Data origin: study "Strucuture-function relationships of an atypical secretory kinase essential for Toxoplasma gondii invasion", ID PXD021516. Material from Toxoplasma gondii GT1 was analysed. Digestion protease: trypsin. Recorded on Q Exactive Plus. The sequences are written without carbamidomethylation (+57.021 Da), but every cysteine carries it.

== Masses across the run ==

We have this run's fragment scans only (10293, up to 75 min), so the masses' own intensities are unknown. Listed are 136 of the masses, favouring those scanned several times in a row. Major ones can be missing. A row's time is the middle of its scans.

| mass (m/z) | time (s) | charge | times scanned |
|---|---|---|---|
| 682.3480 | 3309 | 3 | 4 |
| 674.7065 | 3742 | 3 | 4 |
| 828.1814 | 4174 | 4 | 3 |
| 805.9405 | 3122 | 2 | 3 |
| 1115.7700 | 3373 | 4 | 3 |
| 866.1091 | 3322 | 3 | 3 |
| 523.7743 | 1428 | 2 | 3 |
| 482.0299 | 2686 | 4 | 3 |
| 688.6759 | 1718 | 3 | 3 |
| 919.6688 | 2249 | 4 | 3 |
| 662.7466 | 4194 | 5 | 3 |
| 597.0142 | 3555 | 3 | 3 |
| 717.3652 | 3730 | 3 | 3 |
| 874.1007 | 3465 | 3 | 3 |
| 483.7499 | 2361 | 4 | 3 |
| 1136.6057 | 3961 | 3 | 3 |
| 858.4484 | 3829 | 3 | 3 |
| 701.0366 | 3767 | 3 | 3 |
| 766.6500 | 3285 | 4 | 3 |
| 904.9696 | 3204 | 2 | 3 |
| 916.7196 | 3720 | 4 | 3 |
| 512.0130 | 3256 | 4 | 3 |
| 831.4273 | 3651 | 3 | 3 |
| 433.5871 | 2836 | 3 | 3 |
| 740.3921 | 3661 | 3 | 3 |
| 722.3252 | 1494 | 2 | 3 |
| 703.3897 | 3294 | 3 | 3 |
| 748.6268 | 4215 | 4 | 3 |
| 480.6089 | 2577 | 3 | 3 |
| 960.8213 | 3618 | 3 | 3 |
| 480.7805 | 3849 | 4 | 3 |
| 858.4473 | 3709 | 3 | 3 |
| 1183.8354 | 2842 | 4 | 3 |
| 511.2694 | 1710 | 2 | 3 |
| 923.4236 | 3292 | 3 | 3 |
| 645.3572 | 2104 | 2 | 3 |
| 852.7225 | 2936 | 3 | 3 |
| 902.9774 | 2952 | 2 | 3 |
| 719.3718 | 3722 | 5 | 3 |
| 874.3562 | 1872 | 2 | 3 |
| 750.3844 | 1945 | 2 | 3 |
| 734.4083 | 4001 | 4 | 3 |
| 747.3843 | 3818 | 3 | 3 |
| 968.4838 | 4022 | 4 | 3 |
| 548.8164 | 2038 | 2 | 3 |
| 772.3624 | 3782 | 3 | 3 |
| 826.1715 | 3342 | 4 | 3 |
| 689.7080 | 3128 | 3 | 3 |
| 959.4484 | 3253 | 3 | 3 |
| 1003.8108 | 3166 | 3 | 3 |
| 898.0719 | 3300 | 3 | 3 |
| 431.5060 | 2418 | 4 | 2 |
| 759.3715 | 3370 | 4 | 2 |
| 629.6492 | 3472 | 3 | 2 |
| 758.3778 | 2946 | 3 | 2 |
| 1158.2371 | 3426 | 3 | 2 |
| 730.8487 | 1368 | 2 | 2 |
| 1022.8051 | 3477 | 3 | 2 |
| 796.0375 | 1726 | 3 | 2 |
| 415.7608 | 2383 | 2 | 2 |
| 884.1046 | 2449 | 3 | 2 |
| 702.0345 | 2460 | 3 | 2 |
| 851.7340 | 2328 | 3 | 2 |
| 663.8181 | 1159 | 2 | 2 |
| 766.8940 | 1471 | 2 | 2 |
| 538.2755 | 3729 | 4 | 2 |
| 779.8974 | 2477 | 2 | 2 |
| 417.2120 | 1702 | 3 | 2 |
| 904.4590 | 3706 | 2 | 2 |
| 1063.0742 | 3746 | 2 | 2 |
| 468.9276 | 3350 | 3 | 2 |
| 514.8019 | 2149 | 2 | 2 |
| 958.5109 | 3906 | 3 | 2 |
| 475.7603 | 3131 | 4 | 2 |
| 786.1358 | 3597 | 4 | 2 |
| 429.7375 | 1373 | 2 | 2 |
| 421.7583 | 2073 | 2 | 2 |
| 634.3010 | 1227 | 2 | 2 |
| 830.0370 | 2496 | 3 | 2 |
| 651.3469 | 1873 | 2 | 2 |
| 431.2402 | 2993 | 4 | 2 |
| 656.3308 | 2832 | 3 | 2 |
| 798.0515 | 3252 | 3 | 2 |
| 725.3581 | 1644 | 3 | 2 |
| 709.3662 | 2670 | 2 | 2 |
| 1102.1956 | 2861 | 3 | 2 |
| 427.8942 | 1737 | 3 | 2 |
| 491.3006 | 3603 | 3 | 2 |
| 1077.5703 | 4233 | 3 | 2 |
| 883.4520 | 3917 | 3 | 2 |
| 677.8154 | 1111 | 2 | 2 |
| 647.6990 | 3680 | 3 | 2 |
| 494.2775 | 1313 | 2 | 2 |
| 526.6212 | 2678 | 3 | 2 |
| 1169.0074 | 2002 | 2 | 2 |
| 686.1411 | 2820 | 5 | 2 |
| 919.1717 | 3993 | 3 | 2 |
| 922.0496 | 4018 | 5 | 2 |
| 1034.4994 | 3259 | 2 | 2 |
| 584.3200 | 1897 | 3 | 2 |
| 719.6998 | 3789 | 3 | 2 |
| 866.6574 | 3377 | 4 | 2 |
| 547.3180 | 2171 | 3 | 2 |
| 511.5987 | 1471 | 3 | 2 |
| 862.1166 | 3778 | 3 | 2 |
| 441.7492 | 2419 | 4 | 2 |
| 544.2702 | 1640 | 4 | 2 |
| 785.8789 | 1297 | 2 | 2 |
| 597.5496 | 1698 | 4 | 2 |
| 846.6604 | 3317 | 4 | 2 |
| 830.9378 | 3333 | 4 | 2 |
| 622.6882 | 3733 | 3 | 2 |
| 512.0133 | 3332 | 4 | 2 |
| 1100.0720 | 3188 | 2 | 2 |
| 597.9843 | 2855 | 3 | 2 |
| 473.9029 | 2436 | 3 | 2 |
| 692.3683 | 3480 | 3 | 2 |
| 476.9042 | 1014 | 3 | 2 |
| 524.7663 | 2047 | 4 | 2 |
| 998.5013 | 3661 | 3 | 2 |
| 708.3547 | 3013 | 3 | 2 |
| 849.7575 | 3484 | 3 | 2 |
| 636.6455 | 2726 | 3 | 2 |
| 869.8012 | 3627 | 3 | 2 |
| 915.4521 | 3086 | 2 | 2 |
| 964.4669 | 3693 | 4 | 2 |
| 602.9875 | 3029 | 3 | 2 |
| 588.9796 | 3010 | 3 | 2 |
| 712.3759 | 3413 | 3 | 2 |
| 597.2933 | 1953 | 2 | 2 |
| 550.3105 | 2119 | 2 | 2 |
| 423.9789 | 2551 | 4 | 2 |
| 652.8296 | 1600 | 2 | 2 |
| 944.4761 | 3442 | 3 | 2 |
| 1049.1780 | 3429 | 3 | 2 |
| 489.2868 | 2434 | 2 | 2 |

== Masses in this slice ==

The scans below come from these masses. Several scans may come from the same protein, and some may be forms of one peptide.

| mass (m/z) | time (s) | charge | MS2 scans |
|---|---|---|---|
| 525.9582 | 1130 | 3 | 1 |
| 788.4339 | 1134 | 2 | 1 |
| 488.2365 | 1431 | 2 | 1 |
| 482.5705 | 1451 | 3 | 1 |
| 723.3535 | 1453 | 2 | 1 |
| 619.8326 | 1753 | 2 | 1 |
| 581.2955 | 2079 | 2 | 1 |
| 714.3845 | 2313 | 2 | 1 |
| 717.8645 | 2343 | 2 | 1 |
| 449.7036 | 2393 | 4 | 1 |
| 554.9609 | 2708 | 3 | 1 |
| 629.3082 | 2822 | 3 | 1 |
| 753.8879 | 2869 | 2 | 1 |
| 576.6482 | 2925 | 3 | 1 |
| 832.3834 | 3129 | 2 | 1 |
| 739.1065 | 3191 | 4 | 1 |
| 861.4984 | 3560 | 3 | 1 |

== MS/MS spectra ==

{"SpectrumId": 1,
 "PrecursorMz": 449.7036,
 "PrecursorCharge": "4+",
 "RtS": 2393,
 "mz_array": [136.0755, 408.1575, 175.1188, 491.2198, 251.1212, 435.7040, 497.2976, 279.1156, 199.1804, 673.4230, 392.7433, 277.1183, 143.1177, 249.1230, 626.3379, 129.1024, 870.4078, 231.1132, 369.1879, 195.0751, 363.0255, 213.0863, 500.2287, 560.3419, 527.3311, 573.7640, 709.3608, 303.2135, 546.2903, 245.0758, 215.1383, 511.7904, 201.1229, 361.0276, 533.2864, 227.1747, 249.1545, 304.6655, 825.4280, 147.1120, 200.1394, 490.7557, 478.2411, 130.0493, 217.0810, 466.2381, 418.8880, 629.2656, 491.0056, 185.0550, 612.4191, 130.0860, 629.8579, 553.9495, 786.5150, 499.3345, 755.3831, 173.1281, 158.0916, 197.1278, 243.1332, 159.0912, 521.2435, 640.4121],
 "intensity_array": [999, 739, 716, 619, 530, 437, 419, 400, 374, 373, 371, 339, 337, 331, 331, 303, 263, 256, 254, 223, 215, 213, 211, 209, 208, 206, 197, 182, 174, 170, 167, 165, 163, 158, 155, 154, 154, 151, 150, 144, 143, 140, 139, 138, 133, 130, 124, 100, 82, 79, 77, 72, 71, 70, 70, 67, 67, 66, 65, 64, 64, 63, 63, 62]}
Leading candidate: MFEIEFEDEEGHKR
Confidence in the match: 0.99
Source protein: proline--tRNA ligase (TGGT1_219850, S7V2A6)
Assigned peaks: 408.16: b3; 175.12: y1; 491.22: y8-H2O++; 251.12: a2; 435.70: y7++; 497.30: y4; 279.12: b2; 277.12: int FE; 249.12: int FE-CO; 626.34: y5; 870.41: y7; 369.19: y6-H2O++; 500.23: y8++; 573.76: y9++; 303.21: y2; 245.08: int ED; 215.14: int EI-CO; 249.15: y4++; 304.67: y5-H2O++; 217.08: int ED-CO; 755.38: y6; 158.09: y1-NH3; 243.13: int EI; 521.24: b4

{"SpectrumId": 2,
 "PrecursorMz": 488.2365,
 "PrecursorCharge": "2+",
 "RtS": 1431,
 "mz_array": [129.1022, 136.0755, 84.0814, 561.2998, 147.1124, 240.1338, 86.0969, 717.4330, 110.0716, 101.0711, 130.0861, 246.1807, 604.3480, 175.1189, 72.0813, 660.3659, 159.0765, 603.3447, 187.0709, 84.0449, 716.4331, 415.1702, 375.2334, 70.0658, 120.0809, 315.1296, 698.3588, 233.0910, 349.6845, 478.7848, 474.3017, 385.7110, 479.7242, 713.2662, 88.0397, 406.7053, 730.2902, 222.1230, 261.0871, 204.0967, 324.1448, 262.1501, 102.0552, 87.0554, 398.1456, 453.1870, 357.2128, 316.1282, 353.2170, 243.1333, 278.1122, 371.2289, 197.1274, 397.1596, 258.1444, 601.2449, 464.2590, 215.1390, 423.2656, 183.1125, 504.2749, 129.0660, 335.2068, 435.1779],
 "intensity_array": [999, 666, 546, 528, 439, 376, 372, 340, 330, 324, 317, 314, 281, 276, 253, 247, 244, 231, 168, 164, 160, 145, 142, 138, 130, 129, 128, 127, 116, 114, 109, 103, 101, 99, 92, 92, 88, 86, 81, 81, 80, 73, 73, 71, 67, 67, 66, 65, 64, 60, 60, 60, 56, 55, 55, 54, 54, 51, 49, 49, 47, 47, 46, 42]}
Leading candidate: YNHWEVK
Confidence in the match: 0.99
Source protein: proline--tRNA ligase (TGGT1_219850, S7V2A6)
Assigned peaks: 129.10: y1-H2O; 136.08: immonium Y; 84.08: immonium K-NH3; 561.30: y4; 147.11: y1; 110.07: immonium H; 130.09: y1-NH3; 246.18: y2; 72.08: immonium V; 84.04: immonium E-H2O; 415.17: b3; 698.36: y5; 349.68: y5++; 479.72: parent-NH3++; 713.27: b5-NH3; 406.71: y6++; 730.29: b5; 261.09: b2-NH3; 102.06: immonium E; 87.06: immonium N; 398.15: b3-NH3; 453.19: int HWE; 357.21: y3-H2O; 278.11: b2; 397.16: b3-H2O; 601.24: b4; 435.18: int HWE-H2O

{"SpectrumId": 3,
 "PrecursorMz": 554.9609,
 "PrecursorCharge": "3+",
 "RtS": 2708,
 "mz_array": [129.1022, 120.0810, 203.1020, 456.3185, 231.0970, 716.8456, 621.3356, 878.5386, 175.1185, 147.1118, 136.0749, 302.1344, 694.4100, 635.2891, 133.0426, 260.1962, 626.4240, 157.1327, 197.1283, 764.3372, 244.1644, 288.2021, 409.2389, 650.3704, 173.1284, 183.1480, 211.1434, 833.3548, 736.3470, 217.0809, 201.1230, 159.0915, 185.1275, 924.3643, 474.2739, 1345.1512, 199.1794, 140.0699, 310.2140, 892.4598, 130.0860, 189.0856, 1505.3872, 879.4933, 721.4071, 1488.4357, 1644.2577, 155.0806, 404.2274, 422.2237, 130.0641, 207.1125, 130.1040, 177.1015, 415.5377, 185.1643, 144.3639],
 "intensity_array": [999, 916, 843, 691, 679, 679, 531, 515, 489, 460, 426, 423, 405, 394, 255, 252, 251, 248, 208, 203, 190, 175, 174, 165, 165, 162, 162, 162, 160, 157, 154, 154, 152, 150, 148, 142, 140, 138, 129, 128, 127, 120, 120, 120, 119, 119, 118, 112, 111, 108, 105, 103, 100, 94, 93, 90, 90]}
Leading candidate: RWYEECLAVPVIK
Confidence in the match: 0.99
Source protein: proline--tRNA ligase (TGGT1_219850, S7V2A6)
Assigned peaks: 129.10: y1-H2O; 456.32: y4; 147.11: y1; 136.07: immonium Y; 635.29: b4; 133.04: immonium C(cam); 260.20: y2; 626.42: y6; 764.34: b5; 159.09: immonium W; 924.36: b6; 310.21: int PVI; 130.09: y1-NH3; 130.10: y1-H2O M+1

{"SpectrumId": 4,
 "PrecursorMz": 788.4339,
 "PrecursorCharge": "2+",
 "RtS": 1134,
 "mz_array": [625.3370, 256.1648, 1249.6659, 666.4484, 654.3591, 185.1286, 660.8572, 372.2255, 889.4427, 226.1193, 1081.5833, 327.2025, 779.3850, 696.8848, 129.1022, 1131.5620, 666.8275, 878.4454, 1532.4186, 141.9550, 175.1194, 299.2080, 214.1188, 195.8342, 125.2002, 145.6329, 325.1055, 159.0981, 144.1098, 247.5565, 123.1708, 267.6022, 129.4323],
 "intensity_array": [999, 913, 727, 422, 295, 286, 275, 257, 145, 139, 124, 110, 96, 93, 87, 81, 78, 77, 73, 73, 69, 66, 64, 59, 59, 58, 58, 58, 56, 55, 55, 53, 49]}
Leading candidate: LAAAPAGGANKPNAPAGK
Confidence in the match: 0.90
Source protein: proline--tRNA ligase (TGGT1_219850, S7V2A6)
Assigned peaks: 625.34: y14++; 256.16: b3; 1249.67: y14; 654.36: y7; 185.13: b2; 660.86: y15++; 372.23: y4; 226.12: int PAG; 1081.58: y12; 327.20: b4; 129.10: y1-H2O; 299.21: a4; 214.12: int AAA

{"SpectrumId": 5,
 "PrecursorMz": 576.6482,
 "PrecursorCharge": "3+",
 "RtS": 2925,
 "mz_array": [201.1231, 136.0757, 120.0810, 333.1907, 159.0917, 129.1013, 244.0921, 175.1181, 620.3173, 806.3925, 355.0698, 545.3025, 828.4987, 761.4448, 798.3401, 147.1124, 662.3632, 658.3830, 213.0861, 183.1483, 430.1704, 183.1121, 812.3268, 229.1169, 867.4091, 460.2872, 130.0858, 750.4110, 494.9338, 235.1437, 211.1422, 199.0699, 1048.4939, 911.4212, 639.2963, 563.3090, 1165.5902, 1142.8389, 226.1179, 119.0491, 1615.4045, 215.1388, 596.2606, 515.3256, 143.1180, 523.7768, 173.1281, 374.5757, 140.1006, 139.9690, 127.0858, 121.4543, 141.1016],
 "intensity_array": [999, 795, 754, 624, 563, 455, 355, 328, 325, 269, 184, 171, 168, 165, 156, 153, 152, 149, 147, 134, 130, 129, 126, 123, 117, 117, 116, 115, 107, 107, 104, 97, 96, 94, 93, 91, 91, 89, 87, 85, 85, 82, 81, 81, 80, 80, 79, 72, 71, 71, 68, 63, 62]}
Leading candidate: DLPLKLNQWCSVVR
Confidence in the match: 0.90
Source protein: proline--tRNA ligase (TGGT1_219850, S7V2A6)
Assigned peaks: 201.12: a2; 159.09: immonium W; 175.12: y1; 620.32: y5; 806.39: y6; 229.12: b2; 460.29: y4; 750.41: y12++; 1048.49: y8

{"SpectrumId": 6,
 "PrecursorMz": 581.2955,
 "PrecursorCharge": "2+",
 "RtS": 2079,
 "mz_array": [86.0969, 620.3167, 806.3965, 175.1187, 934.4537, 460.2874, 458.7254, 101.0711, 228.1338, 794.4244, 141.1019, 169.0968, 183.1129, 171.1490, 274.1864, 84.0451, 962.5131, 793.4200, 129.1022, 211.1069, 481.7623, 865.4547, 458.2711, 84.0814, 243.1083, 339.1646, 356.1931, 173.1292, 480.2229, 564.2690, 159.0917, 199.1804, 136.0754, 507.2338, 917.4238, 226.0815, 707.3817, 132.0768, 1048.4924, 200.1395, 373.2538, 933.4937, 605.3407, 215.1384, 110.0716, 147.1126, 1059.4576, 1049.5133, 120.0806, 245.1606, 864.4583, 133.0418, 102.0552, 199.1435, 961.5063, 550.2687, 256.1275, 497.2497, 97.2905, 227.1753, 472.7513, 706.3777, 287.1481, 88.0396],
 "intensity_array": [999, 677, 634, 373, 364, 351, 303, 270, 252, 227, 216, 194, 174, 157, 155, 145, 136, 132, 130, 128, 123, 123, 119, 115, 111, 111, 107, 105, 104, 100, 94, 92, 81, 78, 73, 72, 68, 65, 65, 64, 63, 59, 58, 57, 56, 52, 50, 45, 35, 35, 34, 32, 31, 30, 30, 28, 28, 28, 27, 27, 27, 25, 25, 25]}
Relative to scan 5, this peptide measures about 566.35 Da lighter. Recurring here: that scan's y1, y4, y5, y6 and y8.
Leading candidate: LNQWCSVVR
Confidence in the match: 0.99
Source protein: proline--tRNA ligase (TGGT1_219850, S7V2A6)
Assigned peaks: 86.10: immonium L/I; 620.32: y5; 806.40: y6; 175.12: y1; 934.45: y7; 460.29: y4; 458.73: y7-H2O++; 101.07: immonium Q; 228.13: b2; 171.15: int VV-CO; 274.19: y2; 84.05: immonium Q-NH3; 211.11: b2-NH3; 243.11: int NQ; 339.16: b3-NH3; 356.19: b3; 159.09: immonium W; 917.42: y7-NH3; 1048.49: y8; 200.14: a2; 373.25: y3; 133.04: immonium C(cam); 199.14: int VV

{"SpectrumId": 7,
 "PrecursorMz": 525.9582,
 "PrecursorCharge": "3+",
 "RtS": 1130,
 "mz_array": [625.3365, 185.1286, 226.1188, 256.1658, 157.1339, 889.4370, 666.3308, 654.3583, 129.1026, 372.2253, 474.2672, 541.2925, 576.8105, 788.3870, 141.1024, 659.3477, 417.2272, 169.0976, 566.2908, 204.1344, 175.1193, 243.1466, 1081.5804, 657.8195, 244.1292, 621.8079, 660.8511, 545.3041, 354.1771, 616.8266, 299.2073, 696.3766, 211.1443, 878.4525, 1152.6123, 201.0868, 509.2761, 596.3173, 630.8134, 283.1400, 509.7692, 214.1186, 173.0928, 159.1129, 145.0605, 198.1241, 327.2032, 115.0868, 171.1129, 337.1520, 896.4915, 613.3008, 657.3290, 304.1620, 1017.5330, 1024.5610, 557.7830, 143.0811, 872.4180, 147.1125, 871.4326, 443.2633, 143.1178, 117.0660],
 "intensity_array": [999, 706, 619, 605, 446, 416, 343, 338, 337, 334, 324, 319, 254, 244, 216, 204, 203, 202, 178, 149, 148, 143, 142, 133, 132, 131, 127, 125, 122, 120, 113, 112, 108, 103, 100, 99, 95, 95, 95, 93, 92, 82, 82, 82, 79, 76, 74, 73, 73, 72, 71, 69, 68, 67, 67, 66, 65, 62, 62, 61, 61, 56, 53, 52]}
Same neutral mass as scan 4, at another charge and at about the same time. The peaks in common include scan 4's b2, b3, b4, y4, y7, y12, y14++ and y15++.
Leading candidate: LAAAPAGGANKPNAPAGK
Confidence in the match: 0.99
Source protein: proline--tRNA ligase (TGGT1_219850, S7V2A6)
Assigned peaks: 625.34: y14++; 185.13: b2; 226.12: int PAG; 256.17: b3; 157.13: a2; 654.36: y7; 129.10: y1-H2O; 372.23: y4; 541.29: y12++; 576.81: y13++; 141.10: int AP-CO; 169.10: int AP; 204.13: y2; 243.15: int NK; 1081.58: y12; 660.85: y15++; 354.18: int NAPA; 616.83: y14-NH3++; 299.21: a4; 696.38: y16++; 1152.61: y13; 283.14: int PNA; 214.12: int AAA; 327.20: b4; 115.09: int AA-CO; 896.49: y9; 1024.56: y11; 143.08: int AA; 147.11: y1; 443.26: y5
Probable second peptide in the scan: GSVAENKTENAGIER (3+), giving 145.06: b2; 175.12: y1; 244.13: b3; 304.16: y2; 474.27: y4; 545.30: y5; 659.35: y6; 788.39: y7; 889.44: y8; 1017.53: y9

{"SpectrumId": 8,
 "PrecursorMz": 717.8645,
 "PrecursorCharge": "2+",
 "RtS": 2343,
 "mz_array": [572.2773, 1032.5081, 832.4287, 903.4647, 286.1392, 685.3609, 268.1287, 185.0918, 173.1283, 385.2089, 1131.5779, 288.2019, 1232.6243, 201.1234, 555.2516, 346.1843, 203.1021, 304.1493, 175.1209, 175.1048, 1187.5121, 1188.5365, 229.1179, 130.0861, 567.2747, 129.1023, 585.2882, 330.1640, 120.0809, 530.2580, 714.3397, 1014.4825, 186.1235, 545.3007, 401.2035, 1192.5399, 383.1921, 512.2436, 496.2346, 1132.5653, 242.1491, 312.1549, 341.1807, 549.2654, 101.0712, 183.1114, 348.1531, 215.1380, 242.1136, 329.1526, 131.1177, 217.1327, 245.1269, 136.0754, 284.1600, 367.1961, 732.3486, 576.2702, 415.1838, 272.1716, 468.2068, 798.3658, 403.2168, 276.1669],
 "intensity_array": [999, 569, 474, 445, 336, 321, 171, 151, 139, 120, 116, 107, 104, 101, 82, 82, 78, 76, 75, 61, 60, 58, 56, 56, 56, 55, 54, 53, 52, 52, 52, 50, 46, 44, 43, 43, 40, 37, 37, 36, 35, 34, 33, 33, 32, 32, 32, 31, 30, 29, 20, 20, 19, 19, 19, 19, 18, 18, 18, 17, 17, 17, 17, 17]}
Leading candidate: TTTVEAFIPENGR
Confidence in the match: 0.99
Source protein: proline--tRNA ligase (TGGT1_219850, S7V2A6)
Assigned peaks: 572.28: y5; 1032.51: y9; 832.43: y7; 903.46: y8; 286.14: b3-H2O; 685.36: y6; 185.09: b2-H2O; 173.13: int TV-CO; 385.21: b4-H2O; 1131.58: y10; 1232.62: y11; 201.12: int TV; 555.25: y5-NH3; 346.18: y3; 203.10: b2; 304.15: b3; 175.12: y1; 175.10: a2; 229.12: int VE; 585.29: b6-H2O; 330.16: int TVE; 120.08: immonium F; 401.20: int TVEA; 312.15: int TVE-H2O; 183.11: int TV-H2O; 348.15: int EAF; 329.15: y3-NH3; 732.35: b7-H2O; 403.22: b4

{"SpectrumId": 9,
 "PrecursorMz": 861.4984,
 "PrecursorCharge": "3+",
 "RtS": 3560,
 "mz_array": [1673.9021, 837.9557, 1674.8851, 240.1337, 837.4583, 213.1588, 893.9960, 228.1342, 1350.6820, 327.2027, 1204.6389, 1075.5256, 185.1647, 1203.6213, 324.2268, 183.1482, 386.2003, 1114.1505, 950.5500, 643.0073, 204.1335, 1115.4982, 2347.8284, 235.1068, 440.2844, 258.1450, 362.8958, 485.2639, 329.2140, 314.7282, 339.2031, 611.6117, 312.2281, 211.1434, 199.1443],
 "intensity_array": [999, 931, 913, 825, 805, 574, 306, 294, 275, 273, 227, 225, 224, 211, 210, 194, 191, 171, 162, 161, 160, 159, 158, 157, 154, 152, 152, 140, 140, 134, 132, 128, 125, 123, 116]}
Leading candidate: VASVQVVIIPILFKDENTGEILGK
Confidence in the match: 0.90
Source protein: proline--tRNA ligase (TGGT1_219850, S7V2A6)
Assigned peaks: 1673.90: y15; 837.96: y15++ M+1; 240.13: b3-H2O; 837.46: y15++; 213.16: int VI; 894.00: y16++; 228.13: int VQ; 1350.68: y12; 327.20: int VQV; 1075.53: y10; 185.16: int VI-CO; 1203.62: y11; 324.23: int IIP; 183.15: int IP-CO; 386.20: int ASVQ; 950.55: y17++; 204.13: y2; 440.28: int QVVI; 258.15: b3; 485.26: b5; 339.20: b4-H2O; 312.23: int VVI; 211.14: int IP; 199.14: int VV

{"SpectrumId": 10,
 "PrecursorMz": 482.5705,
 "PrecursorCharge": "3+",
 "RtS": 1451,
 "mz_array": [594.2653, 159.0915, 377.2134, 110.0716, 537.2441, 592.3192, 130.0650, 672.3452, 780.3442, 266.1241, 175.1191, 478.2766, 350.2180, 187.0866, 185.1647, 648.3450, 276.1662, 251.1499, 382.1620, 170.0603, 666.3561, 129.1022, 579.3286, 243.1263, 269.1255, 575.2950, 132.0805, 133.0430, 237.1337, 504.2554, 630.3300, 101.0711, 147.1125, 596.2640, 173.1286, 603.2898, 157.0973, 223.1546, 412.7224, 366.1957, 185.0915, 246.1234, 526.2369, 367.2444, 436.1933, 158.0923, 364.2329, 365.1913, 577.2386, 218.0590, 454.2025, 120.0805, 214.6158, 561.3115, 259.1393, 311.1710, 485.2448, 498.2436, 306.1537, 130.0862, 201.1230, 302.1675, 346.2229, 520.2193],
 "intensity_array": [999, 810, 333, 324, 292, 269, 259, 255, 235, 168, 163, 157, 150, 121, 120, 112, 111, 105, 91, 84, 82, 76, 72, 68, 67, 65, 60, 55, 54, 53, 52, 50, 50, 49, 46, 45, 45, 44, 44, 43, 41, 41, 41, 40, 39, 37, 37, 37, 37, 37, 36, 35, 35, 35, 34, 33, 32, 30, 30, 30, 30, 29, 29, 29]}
Leading candidate: LVHQTSWGCTTR
Confidence in the match: 0.99
Source protein: proline--tRNA ligase (TGGT1_219850, S7V2A6)
Assigned peaks: 594.27: y5; 159.09: immonium W; 377.21: y3; 110.07: immonium H; 537.24: y4; 780.34: y6; 266.12: int HQ; 175.12: y1; 478.28: b4; 350.22: b3; 185.16: a2; 648.35: b6-H2O; 276.17: y2; 382.16: y6-NH3++; 666.36: b6; 579.33: b5; 269.13: y4++; 133.04: immonium C(cam); 237.13: int VH; 101.07: immonium Q; 526.24: b9-H2O++; 158.09: y1-NH3; 365.19: int VHQ; 577.24: y5-NH3; 218.06: int GC; 454.20: int HQTS; 561.31: b5-H2O; 259.14: y2-NH3; 520.22: y4-NH3
Probable second peptide in the scan: HLINNPSPAHGYK (3+), giving 147.11: y1; 251.15: b2; 364.23: b3; 504.26: y4; 575.30: y5; 592.32: b5; 672.35: y6

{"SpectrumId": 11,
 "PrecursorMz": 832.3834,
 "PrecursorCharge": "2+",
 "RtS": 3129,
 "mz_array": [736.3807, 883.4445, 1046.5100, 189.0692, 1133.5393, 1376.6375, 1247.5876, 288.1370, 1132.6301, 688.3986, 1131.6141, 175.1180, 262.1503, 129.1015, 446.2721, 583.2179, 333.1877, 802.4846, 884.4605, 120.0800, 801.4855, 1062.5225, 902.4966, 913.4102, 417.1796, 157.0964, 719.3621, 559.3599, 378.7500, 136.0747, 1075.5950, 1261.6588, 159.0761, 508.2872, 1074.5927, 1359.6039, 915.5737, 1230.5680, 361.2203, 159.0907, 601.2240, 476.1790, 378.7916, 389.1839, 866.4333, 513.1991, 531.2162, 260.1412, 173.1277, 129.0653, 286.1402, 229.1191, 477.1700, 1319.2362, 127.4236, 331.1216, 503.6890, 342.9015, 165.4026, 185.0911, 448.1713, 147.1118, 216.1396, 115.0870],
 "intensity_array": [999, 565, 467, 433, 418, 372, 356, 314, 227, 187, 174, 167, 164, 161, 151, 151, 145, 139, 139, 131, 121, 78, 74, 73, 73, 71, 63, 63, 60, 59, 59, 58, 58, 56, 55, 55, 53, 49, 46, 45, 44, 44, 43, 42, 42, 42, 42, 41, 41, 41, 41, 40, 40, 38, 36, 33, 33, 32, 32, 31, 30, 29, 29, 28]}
Leading candidate: MGVENSYFPMFVSR
Confidence in the match: 0.99
Source protein: proline--tRNA ligase (TGGT1_219850, S7V2A6)
Assigned peaks: 736.38: y6; 883.44: y7; 1046.51: y8; 189.07: b2; 1133.54: y9; 1376.64: y11; 1247.59: y10; 288.14: b3; 175.12: y1; 262.15: y2; 129.10: int GV-CO; 120.08: immonium F; 417.18: b4; 157.10: int GV; 136.07: immonium Y; 508.29: y4; 1359.60: y11-NH3; 1230.57: y10-NH3; 361.22: y3; 601.22: b6-NH3; 389.18: a4; 531.22: b5; 260.14: a3; 286.14: int GVE; 229.12: int VE; 331.12: int ENS

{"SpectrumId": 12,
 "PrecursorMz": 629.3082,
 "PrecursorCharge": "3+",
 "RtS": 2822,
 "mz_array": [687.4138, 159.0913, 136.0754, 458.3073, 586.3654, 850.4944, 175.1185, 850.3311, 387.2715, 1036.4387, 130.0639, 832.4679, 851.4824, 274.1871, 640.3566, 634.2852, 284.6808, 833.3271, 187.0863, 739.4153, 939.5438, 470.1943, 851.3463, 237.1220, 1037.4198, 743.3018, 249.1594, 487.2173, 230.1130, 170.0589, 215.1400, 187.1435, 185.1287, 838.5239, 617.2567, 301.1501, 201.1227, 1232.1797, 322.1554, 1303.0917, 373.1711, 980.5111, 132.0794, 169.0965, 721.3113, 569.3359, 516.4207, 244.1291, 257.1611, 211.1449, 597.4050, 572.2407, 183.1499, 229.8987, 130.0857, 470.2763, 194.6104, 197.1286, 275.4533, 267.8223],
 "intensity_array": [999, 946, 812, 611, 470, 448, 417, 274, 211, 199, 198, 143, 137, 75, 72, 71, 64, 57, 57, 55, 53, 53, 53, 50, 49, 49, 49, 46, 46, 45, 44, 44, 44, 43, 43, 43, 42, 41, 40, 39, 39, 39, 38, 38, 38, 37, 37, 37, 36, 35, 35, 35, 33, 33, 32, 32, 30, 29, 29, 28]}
Leading candidate: KDENFSEWYTQAIVR
Confidence in the match: 0.99
Source protein: proline--tRNA ligase (TGGT1_219850, S7V2A6)
Assigned peaks: 687.41: y6; 159.09: immonium W; 136.08: immonium Y; 458.31: y4; 586.37: y5; 175.12: y1; 387.27: y3; 1036.44: b8; 832.47: y7-H2O; 274.19: y2; 634.29: b5; 833.33: b7-NH3; 187.09: b3++; 487.22: b4; 230.11: int TQ; 185.13: int AI; 617.26: b5-NH3; 301.15: int TQA; 373.17: b3; 721.31: b6; 569.34: y5-NH3; 244.13: b2; 257.16: y2-NH3

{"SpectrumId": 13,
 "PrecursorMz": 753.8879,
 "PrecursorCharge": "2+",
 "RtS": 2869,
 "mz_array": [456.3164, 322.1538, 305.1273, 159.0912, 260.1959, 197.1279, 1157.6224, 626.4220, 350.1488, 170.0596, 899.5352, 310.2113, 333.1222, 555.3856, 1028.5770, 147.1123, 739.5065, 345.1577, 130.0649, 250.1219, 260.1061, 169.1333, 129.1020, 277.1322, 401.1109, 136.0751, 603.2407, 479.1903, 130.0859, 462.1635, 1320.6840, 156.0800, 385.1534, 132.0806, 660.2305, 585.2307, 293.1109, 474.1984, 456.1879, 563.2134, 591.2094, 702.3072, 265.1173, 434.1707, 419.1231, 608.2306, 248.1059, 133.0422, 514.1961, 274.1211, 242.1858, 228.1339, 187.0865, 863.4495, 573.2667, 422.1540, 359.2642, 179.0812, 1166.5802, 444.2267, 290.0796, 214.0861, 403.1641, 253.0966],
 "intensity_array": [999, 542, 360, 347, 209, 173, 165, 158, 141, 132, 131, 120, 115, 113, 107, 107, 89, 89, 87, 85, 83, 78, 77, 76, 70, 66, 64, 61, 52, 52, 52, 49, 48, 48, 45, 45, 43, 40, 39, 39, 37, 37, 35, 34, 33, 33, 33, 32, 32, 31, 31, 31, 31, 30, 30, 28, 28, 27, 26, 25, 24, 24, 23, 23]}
Against scan 3, the neutral mass is about 156.10 Da lighter. Shared peaks include that scan's y1, y2, y4 and y6. Shifted by that mass: that scan's b4 to 479.19 (b3 here), b5 to 608.23 (b4 here).
Leading candidate: WYEECLAVPVIK
Confidence in the match: 0.99
Source protein: proline--tRNA ligase (TGGT1_219850, S7V2A6)
Assigned peaks: 456.32: y4; 322.15: a2; 159.09: immonium W; 260.20: y2; 197.13: int VP; 1157.62: y10; 626.42: y6; 350.15: b2; 899.54: y8; 310.21: int PVI; 555.39: y5; 1028.58: y9; 147.11: y1; 739.51: y7; 345.16: int CLA; 169.13: int VP-CO; 129.10: y1-H2O; 401.11: int EEC-H2O; 136.08: immonium Y; 479.19: b3; 130.09: y1-NH3; 1320.68: y11; 385.15: int ECL-H2O; 293.11: int YE; 474.20: int ECLA; 265.12: int YE-CO; 419.12: int EEC; 608.23: b4; 133.04: immonium C(cam); 274.12: int CL; 242.19: y2-H2O; 422.15: int YEE; 359.26: y3; 444.23: int CLAV; 290.08: int EC; 403.16: int ECL

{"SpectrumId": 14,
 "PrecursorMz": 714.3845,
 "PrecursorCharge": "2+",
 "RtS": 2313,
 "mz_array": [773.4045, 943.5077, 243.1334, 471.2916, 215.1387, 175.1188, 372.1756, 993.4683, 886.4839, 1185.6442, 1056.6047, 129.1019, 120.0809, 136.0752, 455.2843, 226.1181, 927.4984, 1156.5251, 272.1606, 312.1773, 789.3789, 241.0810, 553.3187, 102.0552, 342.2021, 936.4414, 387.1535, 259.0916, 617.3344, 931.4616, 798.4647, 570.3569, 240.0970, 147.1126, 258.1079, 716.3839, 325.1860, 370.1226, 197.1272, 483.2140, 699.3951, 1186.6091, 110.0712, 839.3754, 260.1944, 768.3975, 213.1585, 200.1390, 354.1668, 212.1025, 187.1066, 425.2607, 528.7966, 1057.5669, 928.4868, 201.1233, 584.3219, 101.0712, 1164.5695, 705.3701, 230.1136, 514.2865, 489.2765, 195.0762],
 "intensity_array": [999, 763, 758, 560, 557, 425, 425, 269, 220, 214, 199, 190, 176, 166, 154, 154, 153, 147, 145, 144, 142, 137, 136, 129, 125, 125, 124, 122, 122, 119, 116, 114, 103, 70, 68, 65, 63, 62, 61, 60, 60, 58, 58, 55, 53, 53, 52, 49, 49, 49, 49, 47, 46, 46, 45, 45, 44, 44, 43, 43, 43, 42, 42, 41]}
Leading candidate: LEELGIGYQLHR
Confidence in the match: 0.99
Source protein: proline--tRNA ligase (TGGT1_219850, S7V2A6)
Assigned peaks: 773.40: y6; 943.51: y8; 243.13: b2; 215.14: a2; 175.12: y1; 372.18: b3; 886.48: y7; 1185.64: y10; 136.08: immonium Y; 312.18: y2; 241.08: int EE-H2O; 553.32: y4; 102.06: immonium E; 259.09: int EE; 716.38: y5; 110.07: immonium H; 354.17: b3-H2O; 425.26: y3; 528.80: y9++; 584.32: y10-H2O++; 101.07: immonium Q

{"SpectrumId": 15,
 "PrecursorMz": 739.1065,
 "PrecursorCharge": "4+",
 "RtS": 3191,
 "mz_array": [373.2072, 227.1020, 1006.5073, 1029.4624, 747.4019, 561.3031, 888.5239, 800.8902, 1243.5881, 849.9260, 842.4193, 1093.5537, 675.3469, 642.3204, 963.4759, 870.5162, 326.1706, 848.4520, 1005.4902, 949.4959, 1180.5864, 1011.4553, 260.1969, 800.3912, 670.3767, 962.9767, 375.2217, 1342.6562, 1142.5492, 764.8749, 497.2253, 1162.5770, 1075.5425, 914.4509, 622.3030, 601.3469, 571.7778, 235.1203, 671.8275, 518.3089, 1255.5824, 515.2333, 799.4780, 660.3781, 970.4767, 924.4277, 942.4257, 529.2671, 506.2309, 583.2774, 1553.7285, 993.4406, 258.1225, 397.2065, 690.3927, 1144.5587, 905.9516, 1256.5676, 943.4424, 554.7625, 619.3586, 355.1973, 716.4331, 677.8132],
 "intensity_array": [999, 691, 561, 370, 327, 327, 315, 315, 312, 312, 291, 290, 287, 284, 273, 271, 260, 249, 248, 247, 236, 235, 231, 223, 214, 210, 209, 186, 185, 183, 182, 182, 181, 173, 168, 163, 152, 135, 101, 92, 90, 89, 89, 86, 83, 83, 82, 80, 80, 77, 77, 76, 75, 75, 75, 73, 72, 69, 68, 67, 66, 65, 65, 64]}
Leading candidate: EKDHVEGFSPEVAWVTHYGDSPLPEK
Confidence in the match: 0.99
Source protein: proline--tRNA ligase (TGGT1_219850, S7V2A6)
Assigned peaks: 373.21: y3; 227.10: int PE; 1029.46: b9; 800.89: y14++ M+1; 1243.59: y11; 849.93: y15++; 842.42: y8; 642.32: y17+++; 963.48: y17++ M+1; 326.17: int PEV; 1005.49: y9; 1011.46: b9-H2O; 800.39: y14++; 670.38: y6; 962.98: y17++; 1342.66: y12; 1142.55: y10; 764.87: y13++; 914.45: y16++; 622.30: y11++; 571.78: y10++; 671.83: y12++; 515.23: b9++; 924.43: b8-H2O; 942.43: b8; 506.23: b9-H2O++; 258.12: int AW; 397.21: int PEVA; 554.76: b10-H2O++; 355.20: y3-H2O; 677.81: b12++
Probable second peptide in the scan: VVPHVLATAFSSGTTSVWDLK (3+), giving 260.20: y2; 375.22: y3; 561.30: y4; 747.40: y6; 848.45: y7; 888.52: b9; 949.50: y8; 1093.55: y10; 1180.59: y11

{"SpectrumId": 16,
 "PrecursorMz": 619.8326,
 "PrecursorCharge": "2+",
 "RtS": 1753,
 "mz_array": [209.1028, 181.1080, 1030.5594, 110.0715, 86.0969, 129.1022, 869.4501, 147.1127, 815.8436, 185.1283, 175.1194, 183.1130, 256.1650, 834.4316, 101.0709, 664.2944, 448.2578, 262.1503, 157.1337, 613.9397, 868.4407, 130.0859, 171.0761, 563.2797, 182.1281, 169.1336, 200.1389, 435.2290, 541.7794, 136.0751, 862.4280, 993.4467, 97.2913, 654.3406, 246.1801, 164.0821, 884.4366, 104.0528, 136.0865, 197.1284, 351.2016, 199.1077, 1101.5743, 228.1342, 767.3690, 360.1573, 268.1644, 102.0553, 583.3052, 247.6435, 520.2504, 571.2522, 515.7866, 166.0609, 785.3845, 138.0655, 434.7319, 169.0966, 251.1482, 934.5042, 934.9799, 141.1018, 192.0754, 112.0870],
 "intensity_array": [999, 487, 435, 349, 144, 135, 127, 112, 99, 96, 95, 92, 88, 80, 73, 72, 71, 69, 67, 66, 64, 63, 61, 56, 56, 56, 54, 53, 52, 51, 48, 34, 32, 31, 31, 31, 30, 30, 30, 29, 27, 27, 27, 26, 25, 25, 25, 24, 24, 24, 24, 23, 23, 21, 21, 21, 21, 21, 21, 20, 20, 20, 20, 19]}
Leading candidate: HAPVATVDAMVK
Confidence in the match: 0.99
Source protein: proline--tRNA ligase (TGGT1_219850, S7V2A6)
Assigned peaks: 209.10: b2; 181.11: a2; 1030.56: y10; 110.07: immonium H; 129.10: y1-H2O; 147.11: y1; 834.43: y8; 448.26: y4; 130.09: y1-NH3; 563.28: y5; 169.13: int PV-CO; 862.43: b9; 246.18: y2; 104.05: immonium M; 197.13: int PV; 268.16: int APV; 583.31: int PVATVD; 515.79: y10++; 169.10: int AP; 141.10: int AP-CO

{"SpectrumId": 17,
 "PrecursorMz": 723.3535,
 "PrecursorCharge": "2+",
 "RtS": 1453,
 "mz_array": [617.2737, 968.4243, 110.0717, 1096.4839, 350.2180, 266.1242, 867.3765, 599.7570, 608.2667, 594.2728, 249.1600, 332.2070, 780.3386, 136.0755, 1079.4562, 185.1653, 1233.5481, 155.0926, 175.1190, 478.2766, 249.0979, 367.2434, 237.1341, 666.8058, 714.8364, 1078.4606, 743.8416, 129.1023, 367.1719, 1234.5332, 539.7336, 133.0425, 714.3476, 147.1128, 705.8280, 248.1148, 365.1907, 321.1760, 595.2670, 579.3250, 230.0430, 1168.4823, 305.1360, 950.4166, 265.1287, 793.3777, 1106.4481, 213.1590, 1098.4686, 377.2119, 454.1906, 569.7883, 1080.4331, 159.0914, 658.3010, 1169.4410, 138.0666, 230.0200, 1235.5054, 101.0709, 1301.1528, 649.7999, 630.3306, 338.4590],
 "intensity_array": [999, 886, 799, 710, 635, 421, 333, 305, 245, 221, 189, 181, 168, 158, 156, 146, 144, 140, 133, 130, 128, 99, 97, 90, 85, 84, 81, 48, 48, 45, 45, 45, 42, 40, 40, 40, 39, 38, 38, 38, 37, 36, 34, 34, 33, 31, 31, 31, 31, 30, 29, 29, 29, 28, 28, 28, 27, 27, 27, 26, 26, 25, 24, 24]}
The same neutral mass as scan 10, in a different charge state and at about the same time. Recurring here: that scan's b3, b4, b5, y1, y3 and y6.
Leading candidate: LVHQTSWGCTTR
Confidence in the match: 0.99
Source protein: proline--tRNA ligase (TGGT1_219850, S7V2A6)
Assigned peaks: 617.27: y10++; 968.42: y8; 110.07: immonium H; 1096.48: y9; 350.22: b3; 266.12: int HQ; 867.38: y7; 608.27: y10-H2O++; 332.21: b3-H2O; 780.34: y6; 1079.46: y9-NH3; 185.17: a2; 1233.55: y10; 175.12: y1; 478.28: b4; 237.13: int VH; 666.81: y11++; 714.84: parent-NH3++; 367.17: int HQT; 133.04: immonium C(cam); 714.35: parent-H2O++; 365.19: int VHQ; 579.33: b5; 950.42: y8-H2O; 213.16: b2; 377.21: y3; 159.09: immonium W; 658.30: y11-NH3++; 101.07: immonium Q

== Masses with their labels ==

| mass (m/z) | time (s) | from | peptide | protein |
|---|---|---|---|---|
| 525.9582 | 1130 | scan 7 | LAAAPAGGANKPNAPAGK | proline--tRNA ligase (S7V2A6) |
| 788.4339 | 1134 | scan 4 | LAAAPAGGANKPNAPAGK | proline--tRNA ligase (S7V2A6) |
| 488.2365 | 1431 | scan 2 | YNHWEVK | proline--tRNA ligase (S7V2A6) |
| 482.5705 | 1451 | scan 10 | LVHQTSWGCTTR | proline--tRNA ligase (S7V2A6) |
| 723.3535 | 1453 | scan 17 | LVHQTSWGCTTR | proline--tRNA ligase (S7V2A6) |
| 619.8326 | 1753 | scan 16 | HAPVATVDAMVK | proline--tRNA ligase (S7V2A6) |
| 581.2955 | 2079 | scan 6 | LNQWCSVVR | proline--tRNA ligase (S7V2A6) |
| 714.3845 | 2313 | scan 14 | LEELGIGYQLHR | proline--tRNA ligase (S7V2A6) |
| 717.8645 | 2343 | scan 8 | TTTVEAFIPENGR | proline--tRNA ligase (S7V2A6) |
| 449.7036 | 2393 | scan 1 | MFEIEFEDEEGHKR | proline--tRNA ligase (S7V2A6) |
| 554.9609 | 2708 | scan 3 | RWYEECLAVPVIK | proline--tRNA ligase (S7V2A6) |
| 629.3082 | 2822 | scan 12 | KDENFSEWYTQAIVR | proline--tRNA ligase (S7V2A6) |
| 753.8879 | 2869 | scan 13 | WYEECLAVPVIK | proline--tRNA ligase (S7V2A6) |
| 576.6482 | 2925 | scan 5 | DLPLKLNQWCSVVR | proline--tRNA ligase (S7V2A6) |
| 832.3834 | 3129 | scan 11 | MGVENSYFPMFVSR | proline--tRNA ligase (S7V2A6) |
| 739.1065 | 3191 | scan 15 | EKDHVEGFSPEVAWVTHYGDSPLPEK | proline--tRNA ligase (S7V2A6) |
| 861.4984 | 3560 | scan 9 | VASVQVVIIPILFKDENTGEILGK | proline--tRNA ligase (S7V2A6) |

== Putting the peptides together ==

- Scans 1, 2, 3, 4, 5, 6, 7, 8, 9, 10, 11, 12, 13, 14, 15, 16 and 17: 15 peptides of proline--tRNA ligase (TGGT1_219850, S7V2A6). These scans cover residues 144-167, 301-318, 338-352, 389-402, 408-433, 457-470, 513-525, 540-552, 569-594, 615-638 and 667-673 of its 830 residues.